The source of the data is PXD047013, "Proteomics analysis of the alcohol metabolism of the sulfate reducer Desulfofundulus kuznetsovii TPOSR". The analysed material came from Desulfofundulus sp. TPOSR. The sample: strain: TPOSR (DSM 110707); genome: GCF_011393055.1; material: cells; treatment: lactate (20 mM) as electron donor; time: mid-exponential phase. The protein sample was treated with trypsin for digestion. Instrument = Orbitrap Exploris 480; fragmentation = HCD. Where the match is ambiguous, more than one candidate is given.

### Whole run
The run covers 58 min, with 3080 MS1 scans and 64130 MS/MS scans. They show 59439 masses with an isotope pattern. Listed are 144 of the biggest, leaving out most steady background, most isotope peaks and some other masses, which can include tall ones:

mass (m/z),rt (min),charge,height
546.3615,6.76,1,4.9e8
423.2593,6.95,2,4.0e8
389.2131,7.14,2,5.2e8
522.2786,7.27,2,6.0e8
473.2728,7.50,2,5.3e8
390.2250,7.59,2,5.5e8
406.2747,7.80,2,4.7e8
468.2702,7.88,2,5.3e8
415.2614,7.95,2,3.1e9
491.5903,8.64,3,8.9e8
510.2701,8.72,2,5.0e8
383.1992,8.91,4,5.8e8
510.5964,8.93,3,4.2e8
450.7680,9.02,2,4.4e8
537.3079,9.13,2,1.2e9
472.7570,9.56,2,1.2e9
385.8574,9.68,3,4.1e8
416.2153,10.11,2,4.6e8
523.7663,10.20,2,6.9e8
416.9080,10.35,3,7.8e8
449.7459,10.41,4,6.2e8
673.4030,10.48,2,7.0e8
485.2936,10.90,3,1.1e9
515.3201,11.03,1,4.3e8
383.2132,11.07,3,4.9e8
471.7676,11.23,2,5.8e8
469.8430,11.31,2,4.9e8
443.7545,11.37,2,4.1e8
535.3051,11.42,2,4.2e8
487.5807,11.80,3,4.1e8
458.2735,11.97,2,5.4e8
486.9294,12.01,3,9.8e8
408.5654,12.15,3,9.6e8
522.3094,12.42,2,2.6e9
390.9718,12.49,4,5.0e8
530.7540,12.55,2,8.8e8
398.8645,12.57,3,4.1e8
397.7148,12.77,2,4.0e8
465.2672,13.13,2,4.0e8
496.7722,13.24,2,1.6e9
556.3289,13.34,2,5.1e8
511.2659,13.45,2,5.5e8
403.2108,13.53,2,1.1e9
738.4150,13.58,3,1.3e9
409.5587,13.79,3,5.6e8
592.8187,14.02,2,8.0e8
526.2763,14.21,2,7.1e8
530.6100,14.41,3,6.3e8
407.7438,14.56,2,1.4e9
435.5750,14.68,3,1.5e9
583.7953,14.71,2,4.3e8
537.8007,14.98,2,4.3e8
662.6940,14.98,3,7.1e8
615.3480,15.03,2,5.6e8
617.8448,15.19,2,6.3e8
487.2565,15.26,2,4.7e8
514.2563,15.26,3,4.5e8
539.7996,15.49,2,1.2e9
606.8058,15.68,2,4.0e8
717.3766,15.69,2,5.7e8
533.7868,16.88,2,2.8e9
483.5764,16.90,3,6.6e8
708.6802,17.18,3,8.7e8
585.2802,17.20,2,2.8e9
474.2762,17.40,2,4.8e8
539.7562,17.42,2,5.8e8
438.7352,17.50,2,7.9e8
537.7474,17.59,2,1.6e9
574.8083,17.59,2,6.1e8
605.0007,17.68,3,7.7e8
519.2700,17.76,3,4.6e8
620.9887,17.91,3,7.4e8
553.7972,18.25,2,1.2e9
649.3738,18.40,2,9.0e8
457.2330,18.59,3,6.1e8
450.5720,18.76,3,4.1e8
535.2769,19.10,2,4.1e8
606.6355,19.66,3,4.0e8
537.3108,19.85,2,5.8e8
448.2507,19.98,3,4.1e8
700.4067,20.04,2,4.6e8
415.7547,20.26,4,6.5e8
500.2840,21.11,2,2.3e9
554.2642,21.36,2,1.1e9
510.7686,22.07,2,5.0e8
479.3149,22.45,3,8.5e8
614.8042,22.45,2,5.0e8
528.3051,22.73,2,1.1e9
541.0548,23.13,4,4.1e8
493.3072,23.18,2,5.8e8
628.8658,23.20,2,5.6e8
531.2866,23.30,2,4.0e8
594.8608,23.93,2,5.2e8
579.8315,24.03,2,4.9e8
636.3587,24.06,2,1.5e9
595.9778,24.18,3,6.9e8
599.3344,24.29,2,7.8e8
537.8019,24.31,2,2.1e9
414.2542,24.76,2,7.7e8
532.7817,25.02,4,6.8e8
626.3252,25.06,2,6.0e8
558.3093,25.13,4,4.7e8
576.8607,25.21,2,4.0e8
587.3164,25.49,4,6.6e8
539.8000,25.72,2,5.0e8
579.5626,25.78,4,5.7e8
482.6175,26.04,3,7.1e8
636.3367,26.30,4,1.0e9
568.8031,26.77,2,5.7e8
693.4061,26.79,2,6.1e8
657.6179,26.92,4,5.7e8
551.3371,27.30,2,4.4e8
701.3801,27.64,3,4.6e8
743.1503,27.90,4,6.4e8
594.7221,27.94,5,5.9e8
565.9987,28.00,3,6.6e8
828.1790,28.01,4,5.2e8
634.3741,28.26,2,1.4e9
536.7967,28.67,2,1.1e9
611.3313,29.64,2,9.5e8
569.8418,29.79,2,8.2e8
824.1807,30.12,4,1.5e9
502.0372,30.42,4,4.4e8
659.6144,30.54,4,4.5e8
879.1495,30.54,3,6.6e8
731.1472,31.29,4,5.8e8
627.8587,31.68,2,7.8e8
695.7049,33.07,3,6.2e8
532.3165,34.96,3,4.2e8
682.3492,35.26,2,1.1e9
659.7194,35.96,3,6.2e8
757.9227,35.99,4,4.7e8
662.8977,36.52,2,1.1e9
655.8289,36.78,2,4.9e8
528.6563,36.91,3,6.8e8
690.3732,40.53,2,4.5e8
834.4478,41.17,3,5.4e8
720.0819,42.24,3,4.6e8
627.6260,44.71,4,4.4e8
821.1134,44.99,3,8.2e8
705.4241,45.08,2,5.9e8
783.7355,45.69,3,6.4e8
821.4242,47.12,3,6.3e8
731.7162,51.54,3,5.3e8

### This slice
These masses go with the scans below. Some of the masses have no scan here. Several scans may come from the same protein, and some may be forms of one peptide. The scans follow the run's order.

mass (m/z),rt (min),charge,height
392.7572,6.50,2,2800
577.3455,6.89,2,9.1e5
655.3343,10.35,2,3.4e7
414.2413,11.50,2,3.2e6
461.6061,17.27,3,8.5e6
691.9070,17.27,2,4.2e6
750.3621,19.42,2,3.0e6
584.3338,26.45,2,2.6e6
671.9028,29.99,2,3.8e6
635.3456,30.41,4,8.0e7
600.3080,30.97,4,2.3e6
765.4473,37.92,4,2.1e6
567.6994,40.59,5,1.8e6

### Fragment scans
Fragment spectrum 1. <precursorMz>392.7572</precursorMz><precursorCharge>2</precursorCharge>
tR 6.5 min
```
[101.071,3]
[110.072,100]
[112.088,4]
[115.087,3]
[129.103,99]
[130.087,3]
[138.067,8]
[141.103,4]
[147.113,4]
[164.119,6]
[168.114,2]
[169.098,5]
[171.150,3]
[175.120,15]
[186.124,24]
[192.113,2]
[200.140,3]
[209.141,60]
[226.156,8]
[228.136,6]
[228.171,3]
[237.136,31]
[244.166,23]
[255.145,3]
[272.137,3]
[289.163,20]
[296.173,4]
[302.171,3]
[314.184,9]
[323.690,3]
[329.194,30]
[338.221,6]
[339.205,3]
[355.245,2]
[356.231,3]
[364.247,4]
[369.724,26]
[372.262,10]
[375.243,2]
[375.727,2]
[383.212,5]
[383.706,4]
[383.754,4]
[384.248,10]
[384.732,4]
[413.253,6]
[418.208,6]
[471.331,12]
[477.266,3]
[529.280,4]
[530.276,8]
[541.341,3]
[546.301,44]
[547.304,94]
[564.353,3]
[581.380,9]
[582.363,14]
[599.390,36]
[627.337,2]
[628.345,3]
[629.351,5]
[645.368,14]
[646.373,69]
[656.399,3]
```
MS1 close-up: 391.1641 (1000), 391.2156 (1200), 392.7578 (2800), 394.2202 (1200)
Interpreted peaks: {"147.113": "y(1)", "244.166": "y(2)", "372.262": "y(3)", "471.331": "y(4)", "599.390": "y(5)", "364.247": "y(6)++", "186.124": "b(2)", "314.184": "b(3)", "413.253": "b(4)", "129.103": "y(1)-H2O", "130.087": "y(1)-NH3", "226.156": "y(2)-H2O", "582.363": "y(5)-NH3", "168.114": "b(2)-H2O", "169.098": "b(2)-NH3", "296.173": "b(3)-H2O", "383.754": "precursor-H2O++", "384.248": "precursor-NH3++", "101.071": "immonium Q"}
First choice: GKQVKPK
Reliability: 99%
Source protein: PhoH-like protein (SAMN02745219_00054, A0A1M6A8M2, Desulfofundulus thermosubterraneus)

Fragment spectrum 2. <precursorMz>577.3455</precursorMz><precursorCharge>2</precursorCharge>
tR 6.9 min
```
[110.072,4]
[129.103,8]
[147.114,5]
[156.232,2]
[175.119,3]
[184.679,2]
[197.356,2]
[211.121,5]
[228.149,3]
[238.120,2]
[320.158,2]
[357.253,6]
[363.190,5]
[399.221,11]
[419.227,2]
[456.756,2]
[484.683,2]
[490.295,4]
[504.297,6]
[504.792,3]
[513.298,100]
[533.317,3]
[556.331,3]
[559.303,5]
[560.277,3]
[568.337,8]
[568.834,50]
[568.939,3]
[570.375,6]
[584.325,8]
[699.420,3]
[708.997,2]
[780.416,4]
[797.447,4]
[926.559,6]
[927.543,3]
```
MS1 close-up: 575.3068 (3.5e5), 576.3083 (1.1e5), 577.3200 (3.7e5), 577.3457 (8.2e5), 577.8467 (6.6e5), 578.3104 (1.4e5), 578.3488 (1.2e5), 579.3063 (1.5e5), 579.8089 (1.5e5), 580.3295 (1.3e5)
Interpreted peaks: {"147.114": "y(1)", "357.253": "y(3)", "570.375": "y(5)", "699.420": "y(6)", "926.559": "y(8)", "228.149": "b(2)", "584.325": "b(5)", "797.447": "b(7)", "399.221": "b(7)++", "504.297": "b(9)++", "129.103": "y(1)-H2O", "533.317": "y(9)-NH3++", "211.121": "b(2)-NH3", "780.416": "b(7)-NH3", "568.337": "precursor-H2O++", "568.834": "precursor-NH3++"}
First choice: ARVQEGRPIK
Reliability: 99%
Source protein: Probable nicotinate-nucleotide adenylyltransferase (nadD, A0A1M6FHK6, Desulfofundulus thermosubterraneus)

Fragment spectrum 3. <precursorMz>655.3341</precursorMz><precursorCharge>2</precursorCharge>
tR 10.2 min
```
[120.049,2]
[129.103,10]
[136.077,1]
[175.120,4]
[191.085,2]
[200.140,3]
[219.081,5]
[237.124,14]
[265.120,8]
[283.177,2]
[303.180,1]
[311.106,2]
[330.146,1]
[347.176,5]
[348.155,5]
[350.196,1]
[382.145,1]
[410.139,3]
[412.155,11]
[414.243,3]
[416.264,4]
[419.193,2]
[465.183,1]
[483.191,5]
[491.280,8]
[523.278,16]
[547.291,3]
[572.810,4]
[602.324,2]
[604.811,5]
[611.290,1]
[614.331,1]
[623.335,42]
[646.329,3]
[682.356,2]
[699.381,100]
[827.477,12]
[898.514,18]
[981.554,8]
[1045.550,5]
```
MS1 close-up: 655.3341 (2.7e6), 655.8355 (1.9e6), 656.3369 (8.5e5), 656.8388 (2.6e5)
Interpreted peaks: none made
First choice: no confident match

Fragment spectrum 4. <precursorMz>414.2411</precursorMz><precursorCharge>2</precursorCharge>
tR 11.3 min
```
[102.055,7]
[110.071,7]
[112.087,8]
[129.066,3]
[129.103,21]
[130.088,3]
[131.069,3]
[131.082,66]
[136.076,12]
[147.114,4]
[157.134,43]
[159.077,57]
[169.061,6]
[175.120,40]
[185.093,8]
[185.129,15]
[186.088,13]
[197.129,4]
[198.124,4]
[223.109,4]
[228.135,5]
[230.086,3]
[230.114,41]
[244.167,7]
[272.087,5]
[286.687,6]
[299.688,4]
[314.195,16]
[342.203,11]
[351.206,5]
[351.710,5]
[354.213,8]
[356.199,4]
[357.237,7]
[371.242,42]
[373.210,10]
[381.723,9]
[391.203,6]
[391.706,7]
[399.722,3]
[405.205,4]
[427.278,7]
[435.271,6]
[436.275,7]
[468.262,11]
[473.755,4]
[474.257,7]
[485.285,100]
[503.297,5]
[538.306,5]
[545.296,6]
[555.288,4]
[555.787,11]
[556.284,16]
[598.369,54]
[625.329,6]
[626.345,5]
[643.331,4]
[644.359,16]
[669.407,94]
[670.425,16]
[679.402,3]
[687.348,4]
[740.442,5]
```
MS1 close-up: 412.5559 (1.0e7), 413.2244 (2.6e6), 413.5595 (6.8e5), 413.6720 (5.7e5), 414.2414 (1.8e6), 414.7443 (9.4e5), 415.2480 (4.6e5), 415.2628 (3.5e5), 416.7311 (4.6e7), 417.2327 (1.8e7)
Interpreted peaks: {"175.120": "y(1)", "371.242": "y(3)", "485.285": "y(4)", "598.369": "y(5)", "299.688": "y(5)++", "669.407": "y(6)", "740.442": "y(7)", "159.077": "b(2)", "230.114": "b(3)", "354.213": "y(3)-NH3", "468.262": "y(4)-NH3", "131.082": "a(2)", "157.134": "int(AI-CO)", "185.129": "int(AI)", "197.129": "int(PV)", "228.135": "int(IN)", "112.087": "immonium R-NH3"}
First choice: SAAINPVR
Reliability: 99%
Source protein: Putative SAM-dependent methyltransferase (SAMN02745219_00447, A0A1M6BN23, Desulfofundulus thermosubterraneus)

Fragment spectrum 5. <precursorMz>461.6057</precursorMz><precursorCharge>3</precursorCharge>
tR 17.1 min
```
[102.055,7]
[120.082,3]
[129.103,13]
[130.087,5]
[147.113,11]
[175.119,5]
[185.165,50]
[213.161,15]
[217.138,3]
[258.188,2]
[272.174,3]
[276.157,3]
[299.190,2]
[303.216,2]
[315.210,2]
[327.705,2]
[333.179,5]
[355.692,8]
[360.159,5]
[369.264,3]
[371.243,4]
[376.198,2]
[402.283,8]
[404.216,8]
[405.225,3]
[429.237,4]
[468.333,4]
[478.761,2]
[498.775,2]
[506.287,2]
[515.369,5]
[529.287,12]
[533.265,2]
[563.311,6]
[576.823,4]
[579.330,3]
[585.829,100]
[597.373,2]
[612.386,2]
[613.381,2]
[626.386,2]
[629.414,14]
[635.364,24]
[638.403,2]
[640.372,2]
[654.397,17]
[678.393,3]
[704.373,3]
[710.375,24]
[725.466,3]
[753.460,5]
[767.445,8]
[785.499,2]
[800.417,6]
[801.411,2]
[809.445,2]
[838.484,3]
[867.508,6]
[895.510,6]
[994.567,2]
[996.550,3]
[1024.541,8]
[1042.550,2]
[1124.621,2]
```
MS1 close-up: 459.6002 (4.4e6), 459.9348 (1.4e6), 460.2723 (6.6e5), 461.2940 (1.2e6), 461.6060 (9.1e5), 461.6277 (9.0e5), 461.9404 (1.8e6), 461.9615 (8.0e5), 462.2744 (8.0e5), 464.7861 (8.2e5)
Interpreted peaks: {"147.113": "y(1)", "276.157": "y(2)", "333.179": "y(3)", "404.216": "y(4)", "800.417": "y(8)", "478.761": "y(9)++", "529.287": "y(10)++", "585.829": "y(11)++", "635.364": "y(12)++", "213.161": "b(2)", "129.103": "y(1)-H2O", "130.087": "y(1)-NH3", "576.823": "y(11)-H2O++", "185.165": "a(2)", "371.243": "int(LTR)", "102.055": "immonium E"}
First choice: LVLTRPAVEAGEK
Reliability: 99%
Source protein: PhoH-like protein (SAMN02745219_00054, A0A1M6A8M2, Desulfofundulus thermosubterraneus)

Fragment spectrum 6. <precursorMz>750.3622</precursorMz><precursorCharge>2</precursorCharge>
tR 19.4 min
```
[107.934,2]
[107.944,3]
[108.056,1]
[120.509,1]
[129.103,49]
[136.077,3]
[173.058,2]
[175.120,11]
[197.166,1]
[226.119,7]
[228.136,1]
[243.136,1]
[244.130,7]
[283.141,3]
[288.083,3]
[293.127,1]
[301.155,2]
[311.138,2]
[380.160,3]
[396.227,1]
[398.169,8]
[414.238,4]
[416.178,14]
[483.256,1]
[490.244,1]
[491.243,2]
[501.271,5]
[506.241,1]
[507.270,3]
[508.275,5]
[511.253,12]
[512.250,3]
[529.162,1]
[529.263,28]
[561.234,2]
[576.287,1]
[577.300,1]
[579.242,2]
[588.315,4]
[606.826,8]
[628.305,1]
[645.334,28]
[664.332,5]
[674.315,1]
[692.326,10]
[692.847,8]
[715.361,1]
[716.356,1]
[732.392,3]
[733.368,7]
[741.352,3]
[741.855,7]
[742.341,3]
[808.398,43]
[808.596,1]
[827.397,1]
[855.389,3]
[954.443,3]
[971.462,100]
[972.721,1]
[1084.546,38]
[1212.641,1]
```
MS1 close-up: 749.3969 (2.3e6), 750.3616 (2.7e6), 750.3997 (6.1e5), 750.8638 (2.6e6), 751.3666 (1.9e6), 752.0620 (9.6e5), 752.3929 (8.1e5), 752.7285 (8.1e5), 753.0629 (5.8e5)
Interpreted peaks: {"175.120": "y(1)", "507.270": "y(4)", "971.462": "y(8)", "1084.546": "y(9)", "244.130": "b(2)", "416.178": "b(4)", "529.263": "b(5)", "490.244": "y(4)-NH3", "954.443": "y(8)-NH3", "226.119": "b(2)-H2O", "398.169": "b(4)-H2O", "511.253": "b(5)-H2O", "501.271": "a(5)", "741.352": "precursor-H2O++", "741.855": "precursor-NH3++", "173.058": "int(DG)", "288.083": "int(DDG)", "136.077": "immonium Y"}
First choice: KDDGLSDVYQGFR
Reliability: 70%
Also possible: anything else 30%

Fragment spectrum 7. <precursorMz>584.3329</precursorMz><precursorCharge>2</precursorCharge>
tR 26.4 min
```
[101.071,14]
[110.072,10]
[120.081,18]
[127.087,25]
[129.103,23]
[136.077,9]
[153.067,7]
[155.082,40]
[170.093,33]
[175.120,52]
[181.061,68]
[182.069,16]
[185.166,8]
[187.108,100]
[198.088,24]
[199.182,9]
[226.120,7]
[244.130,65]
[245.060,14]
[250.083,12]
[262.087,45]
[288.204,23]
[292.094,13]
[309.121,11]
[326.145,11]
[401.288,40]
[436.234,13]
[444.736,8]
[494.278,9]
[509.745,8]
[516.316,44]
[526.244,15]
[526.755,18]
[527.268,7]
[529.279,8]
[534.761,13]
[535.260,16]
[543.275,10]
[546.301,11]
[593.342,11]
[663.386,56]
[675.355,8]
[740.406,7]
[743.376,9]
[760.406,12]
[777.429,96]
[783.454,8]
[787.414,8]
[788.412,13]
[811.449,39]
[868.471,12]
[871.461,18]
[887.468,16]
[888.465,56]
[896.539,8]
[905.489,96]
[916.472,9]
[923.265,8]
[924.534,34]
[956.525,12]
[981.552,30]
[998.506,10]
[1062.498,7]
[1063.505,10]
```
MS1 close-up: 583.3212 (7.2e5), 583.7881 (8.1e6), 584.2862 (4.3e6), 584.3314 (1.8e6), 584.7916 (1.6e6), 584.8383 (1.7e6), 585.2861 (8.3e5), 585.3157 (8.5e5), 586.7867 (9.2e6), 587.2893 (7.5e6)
Interpreted peaks: {"187.108": "y(2)", "244.130": "y(3)", "494.278": "b(4)", "593.342": "b(5)", "740.406": "b(6)", "811.449": "b(7)", "924.534": "b(8)", "981.552": "b(9)", "226.120": "y(3)-H2O", "783.454": "a(7)", "896.539": "a(8)", "110.072": "immonium H", "120.081": "immonium F"}
First choice: KHDIVFAIGPA
Reliability: 99%
Source protein: PhoH-like protein (SAMN02745219_00054, A0A1M6A8M2, Desulfofundulus thermosubterraneus)

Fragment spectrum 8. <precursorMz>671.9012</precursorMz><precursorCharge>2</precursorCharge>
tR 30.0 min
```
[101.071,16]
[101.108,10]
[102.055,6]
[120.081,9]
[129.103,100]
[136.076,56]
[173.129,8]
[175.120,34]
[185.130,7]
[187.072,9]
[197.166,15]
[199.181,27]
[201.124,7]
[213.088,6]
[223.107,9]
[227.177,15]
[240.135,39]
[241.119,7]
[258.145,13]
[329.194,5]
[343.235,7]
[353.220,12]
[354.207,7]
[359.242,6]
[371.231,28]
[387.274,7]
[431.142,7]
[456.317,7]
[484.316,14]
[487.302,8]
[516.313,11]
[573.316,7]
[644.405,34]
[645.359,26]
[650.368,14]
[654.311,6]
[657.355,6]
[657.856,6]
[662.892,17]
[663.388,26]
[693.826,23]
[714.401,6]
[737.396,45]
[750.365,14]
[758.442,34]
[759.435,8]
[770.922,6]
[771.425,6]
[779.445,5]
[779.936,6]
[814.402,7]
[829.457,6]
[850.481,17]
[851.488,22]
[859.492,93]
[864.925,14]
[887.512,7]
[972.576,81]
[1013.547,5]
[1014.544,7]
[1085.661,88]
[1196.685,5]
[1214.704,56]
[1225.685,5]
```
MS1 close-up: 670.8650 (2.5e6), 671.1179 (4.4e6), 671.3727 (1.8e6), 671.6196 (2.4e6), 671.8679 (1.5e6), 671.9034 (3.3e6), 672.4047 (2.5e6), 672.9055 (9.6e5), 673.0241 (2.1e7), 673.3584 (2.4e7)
Interpreted peaks: {"175.120": "y(1)", "387.274": "y(3)", "516.313": "y(4)", "645.359": "y(5)", "758.442": "y(6)", "859.492": "y(7)", "972.576": "y(8)", "1085.661": "y(9)", "1214.704": "y(10)", "258.145": "b(2)", "371.231": "b(3)", "484.316": "b(4)", "1196.685": "y(10)-H2O", "240.135": "b(2)-H2O", "241.119": "b(2)-NH3", "353.220": "b(3)-H2O", "354.207": "b(3)-NH3", "101.108": "a(1)", "343.235": "a(3)", "456.317": "a(4)", "662.892": "precursor-H2O++", "663.388": "precursor-NH3++", "199.181": "int(IL-CO)", "227.177": "int(IL)", "102.055": "immonium E"}
First choice: KEILTLEEIVR
Reliability: 99%
Source protein: GTP 3',8-cyclase (moaA, A0A1M6ACG8, Desulfofundulus thermosubterraneus)

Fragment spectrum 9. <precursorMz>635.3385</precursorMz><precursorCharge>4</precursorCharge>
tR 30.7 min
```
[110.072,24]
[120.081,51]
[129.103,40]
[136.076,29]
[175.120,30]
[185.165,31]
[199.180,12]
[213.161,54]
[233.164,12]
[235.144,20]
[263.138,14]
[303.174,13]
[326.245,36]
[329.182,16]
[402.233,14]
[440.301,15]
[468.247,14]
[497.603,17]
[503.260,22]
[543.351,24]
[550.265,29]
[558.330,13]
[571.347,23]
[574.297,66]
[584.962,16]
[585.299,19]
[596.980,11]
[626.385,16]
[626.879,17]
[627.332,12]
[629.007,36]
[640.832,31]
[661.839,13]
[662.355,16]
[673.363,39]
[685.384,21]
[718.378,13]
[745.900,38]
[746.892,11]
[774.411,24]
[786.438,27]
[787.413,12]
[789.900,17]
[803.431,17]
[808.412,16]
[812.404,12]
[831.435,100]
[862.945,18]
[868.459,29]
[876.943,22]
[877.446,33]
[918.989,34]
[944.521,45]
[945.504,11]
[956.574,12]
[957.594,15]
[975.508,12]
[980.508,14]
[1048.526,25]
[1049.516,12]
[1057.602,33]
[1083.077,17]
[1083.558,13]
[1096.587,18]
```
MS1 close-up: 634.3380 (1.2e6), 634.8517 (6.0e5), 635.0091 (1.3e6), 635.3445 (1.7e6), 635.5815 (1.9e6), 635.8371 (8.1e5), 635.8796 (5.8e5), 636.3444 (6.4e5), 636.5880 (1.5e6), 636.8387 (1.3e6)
Interpreted peaks: {"175.120": "y(1)", "303.174": "y(3)", "503.260": "y(5)", "574.297": "y(6)", "673.363": "y(7)", "640.832": "y(12)++", "745.900": "y(14)++", "497.603": "y(14)+++", "440.301": "b(4)", "571.347": "b(5)", "685.384": "b(7)", "786.438": "b(8)", "1048.526": "b(10)", "808.412": "b(15)++", "876.943": "b(16)++", "584.962": "b(16)+++", "110.072": "immonium H", "120.081": "immonium F", "136.076": "immonium Y", "585.299": "b(16)+++ isotope", "877.446": "b(16)++ isotope"}
First choice: RLGIMGGTFDPIHYGHLVAAEGAR
Reliability: 90%
Source protein: Probable nicotinate-nucleotide adenylyltransferase (nadD, A0A1M6FHK6, Desulfofundulus thermosubterraneus)
Likely co-fragmented peptide: LVLLGSEAAAVAR, 2+, precursor 635.38. Ions: b(2) 213.161, b(3) 326.245, y(8) 774.411, y(9) 831.435, y(10) 944.521, y(11) 1057.602

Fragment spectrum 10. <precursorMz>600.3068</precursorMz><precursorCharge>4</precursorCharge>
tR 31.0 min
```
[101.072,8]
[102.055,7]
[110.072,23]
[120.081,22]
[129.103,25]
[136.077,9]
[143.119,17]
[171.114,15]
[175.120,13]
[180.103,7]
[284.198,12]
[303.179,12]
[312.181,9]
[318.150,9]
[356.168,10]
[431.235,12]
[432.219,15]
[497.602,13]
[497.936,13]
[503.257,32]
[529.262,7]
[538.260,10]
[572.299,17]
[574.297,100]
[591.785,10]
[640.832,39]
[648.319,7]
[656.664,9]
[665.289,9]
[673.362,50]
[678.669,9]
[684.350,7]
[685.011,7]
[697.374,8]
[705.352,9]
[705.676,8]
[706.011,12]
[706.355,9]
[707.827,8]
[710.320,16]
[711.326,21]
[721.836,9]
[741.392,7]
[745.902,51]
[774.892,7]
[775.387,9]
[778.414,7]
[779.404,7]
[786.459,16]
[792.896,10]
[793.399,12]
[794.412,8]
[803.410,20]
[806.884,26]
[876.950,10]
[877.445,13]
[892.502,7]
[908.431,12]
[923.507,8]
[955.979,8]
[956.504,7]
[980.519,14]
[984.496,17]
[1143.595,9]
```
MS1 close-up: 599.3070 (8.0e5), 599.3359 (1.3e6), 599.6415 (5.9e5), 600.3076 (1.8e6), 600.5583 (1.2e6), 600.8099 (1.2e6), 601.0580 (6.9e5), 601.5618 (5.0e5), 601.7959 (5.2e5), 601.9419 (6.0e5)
Relative to scan 9, the neutral mass is about 140.13 Da lighter. Shared peaks include scan 9's y(1), y(3), y(5), y(6), y(7), y(12)++, y(14)++ and y(14)+++. Shifted by that mass, divided by the ion's charge: scan 9's b(16)++ to 806.884 (b(15)++ here), b(16)+++ to 538.260 (b(15)+++ here).
Interpreted peaks: {"175.120": "y(1)", "303.179": "y(3)", "432.219": "y(4)", "503.257": "y(5)", "574.297": "y(6)", "673.362": "y(7)", "786.459": "y(8)", "923.507": "y(9)", "980.519": "y(10)", "1143.595": "y(11)", "572.299": "y(11)++", "640.832": "y(12)++", "697.374": "y(13)++", "745.902": "y(14)++", "497.602": "y(14)+++", "803.410": "y(15)++", "876.950": "y(16)++", "955.979": "y(18)++", "984.496": "y(19)++", "656.664": "y(19)+++", "705.676": "y(20)+++", "171.114": "b(2)", "284.198": "b(3)", "431.235": "b(4)", "793.399": "b(8)", "908.431": "b(9)", "806.884": "b(15)++", "538.260": "b(15)+++", "794.412": "y(15)-H2O++", "775.387": "b(8)-H2O", "143.119": "a(2)", "318.150": "int(GIM(+15.99))", "705.352": "int(PIHYGH)", "102.055": "immonium E", "110.072": "immonium H", "120.081": "immonium F", "136.077": "immonium Y", "497.936": "y(14)+++ isotope", "706.011": "y(20)+++ isotope", "877.445": "y(16)++ isotope"}
First choice: LGIM(+15.99)GGTFDPIHYGHLVAAEGAR
Reliability: 99%
Source protein: Probable nicotinate-nucleotide adenylyltransferase (nadD, A0A1M6FHK6, Desulfofundulus thermosubterraneus)

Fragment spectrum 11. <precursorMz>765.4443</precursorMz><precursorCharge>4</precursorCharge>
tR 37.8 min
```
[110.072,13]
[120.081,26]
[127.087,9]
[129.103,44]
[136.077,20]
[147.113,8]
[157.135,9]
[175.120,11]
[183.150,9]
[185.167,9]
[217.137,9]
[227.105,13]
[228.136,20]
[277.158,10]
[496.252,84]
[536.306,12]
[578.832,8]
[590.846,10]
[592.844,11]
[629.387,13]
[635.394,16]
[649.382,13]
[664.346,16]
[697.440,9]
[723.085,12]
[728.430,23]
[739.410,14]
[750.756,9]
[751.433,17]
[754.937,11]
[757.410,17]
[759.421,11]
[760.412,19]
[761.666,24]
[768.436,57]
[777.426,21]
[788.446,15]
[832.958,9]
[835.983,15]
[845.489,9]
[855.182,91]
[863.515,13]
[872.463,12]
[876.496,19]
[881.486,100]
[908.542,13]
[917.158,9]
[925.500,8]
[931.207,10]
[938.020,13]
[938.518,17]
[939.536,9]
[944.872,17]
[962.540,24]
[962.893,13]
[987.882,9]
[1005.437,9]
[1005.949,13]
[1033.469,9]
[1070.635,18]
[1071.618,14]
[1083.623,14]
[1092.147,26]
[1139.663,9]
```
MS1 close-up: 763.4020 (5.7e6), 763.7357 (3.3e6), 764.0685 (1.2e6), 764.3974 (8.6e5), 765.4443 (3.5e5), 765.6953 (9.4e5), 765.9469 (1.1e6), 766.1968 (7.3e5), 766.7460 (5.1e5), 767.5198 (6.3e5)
Interpreted peaks: {"147.113": "y(1)", "863.515": "y(7)", "1139.663": "y(9)", "768.436": "y(13)++", "832.958": "y(14)++", "881.486": "y(15)++", "938.020": "y(16)++", "228.136": "b(2)", "908.542": "b(8)", "536.306": "b(9)++", "592.844": "b(10)++", "649.382": "b(11)++", "129.103": "y(1)-H2O", "759.421": "y(13)-H2O++", "136.077": "immonium Y", "938.518": "y(16)++ isotope"}
First choice: VQEGRPIKYLLPEPVEAYILNRGLYK
Reliability: 90%
Source protein: Probable nicotinate-nucleotide adenylyltransferase (nadD, A0A1M6FHK6, Desulfofundulus thermosubterraneus)

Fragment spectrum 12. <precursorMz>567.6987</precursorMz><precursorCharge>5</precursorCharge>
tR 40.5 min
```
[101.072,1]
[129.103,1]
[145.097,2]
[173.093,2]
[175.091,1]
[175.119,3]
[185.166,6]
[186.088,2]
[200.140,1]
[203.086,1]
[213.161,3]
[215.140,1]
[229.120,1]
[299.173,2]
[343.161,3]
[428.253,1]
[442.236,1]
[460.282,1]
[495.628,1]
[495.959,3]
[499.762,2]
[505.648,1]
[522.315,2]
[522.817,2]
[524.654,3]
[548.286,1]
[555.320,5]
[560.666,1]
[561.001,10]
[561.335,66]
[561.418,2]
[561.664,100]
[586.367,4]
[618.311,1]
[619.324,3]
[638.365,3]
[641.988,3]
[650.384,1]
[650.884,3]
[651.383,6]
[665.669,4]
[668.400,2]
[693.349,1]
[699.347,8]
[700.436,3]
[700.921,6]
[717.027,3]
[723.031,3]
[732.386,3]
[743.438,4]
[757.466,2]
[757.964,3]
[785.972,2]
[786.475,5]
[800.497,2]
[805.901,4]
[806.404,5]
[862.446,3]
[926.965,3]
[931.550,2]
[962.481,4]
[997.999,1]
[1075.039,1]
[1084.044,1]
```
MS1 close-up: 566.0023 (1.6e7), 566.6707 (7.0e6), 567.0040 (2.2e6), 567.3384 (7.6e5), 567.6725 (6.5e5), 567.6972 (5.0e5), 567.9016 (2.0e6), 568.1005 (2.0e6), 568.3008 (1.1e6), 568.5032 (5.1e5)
Interpreted peaks: {"175.119": "y(1)", "548.286": "y(4)", "619.324": "y(5)", "499.762": "y(8)++", "805.901": "y(13)++", "862.446": "y(14)++", "926.965": "y(15)++", "618.311": "y(15)+++", "962.481": "y(16)++", "641.988": "y(16)+++", "997.999": "y(17)++", "665.669": "y(17)+++", "699.347": "y(18)+++", "1084.044": "y(19)++", "723.031": "y(19)+++", "213.161": "b(2)", "555.320": "b(5)", "668.400": "b(6)", "1075.039": "y(19)-H2O++", "650.384": "b(6)-H2O", "185.166": "a(2)", "299.173": "int(NIA)", "343.161": "int(LDN)", "806.404": "y(13)++ isotope"}
First choice: VILDNIATAAEIFGRHDEHLALMER
Reliability: 99%
Source protein: PhoH-like protein (SAMN02745219_00054, A0A1M6A8M2, Desulfofundulus thermosubterraneus)

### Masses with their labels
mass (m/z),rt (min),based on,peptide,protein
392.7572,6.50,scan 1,GKQVKPK,PhoH-like protein (A0A1M6A8M2)
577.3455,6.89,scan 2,ARVQEGRPIK,nadD
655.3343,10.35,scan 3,unknown,-
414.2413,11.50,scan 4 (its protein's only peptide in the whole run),SAAINPVR,Putative SAM-dependent methyltransferase (A0A1M6BN23) (rests on one peptide)
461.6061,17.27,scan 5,LVLTRPAVEAGEK,PhoH-like protein (A0A1M6A8M2)
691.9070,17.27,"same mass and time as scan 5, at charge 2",LVLTRPAVEAGEK,PhoH-like protein (A0A1M6A8M2)
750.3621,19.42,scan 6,KDDGLSDVYQGFR (uncertain),-
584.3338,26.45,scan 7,KHDIVFAIGPA,PhoH-like protein (A0A1M6A8M2)
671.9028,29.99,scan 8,KEILTLEEIVR,moaA
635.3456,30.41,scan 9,RLGIMGGTFDPIHYGHLVAAEGAR,nadD
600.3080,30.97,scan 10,LGIM(+15.99)GGTFDPIHYGHLVAAEGAR,nadD
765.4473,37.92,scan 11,VQEGRPIKYLLPEPVEAYILNRGLYK,nadD
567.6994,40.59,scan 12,VILDNIATAAEIFGRHDEHLALMER,PhoH-like protein (A0A1M6A8M2)

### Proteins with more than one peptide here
- Scans 1, 5, 7 and 12: 4 peptides of PhoH-like protein (SAMN02745219_00054, A0A1M6A8M2, Desulfofundulus thermosubterraneus). These scans cover residues 9-33, 109-115, 128-138 and 162-174 of its 318 residues.
- Scans 2, 9, 10 and 11: 4 peptides of Probable nicotinate-nucleotide adenylyltransferase (nadD, A0A1M6FHK6, Desulfofundulus thermosubterraneus). These scans cover residues 7-30 and 177-204 of its 204 residues.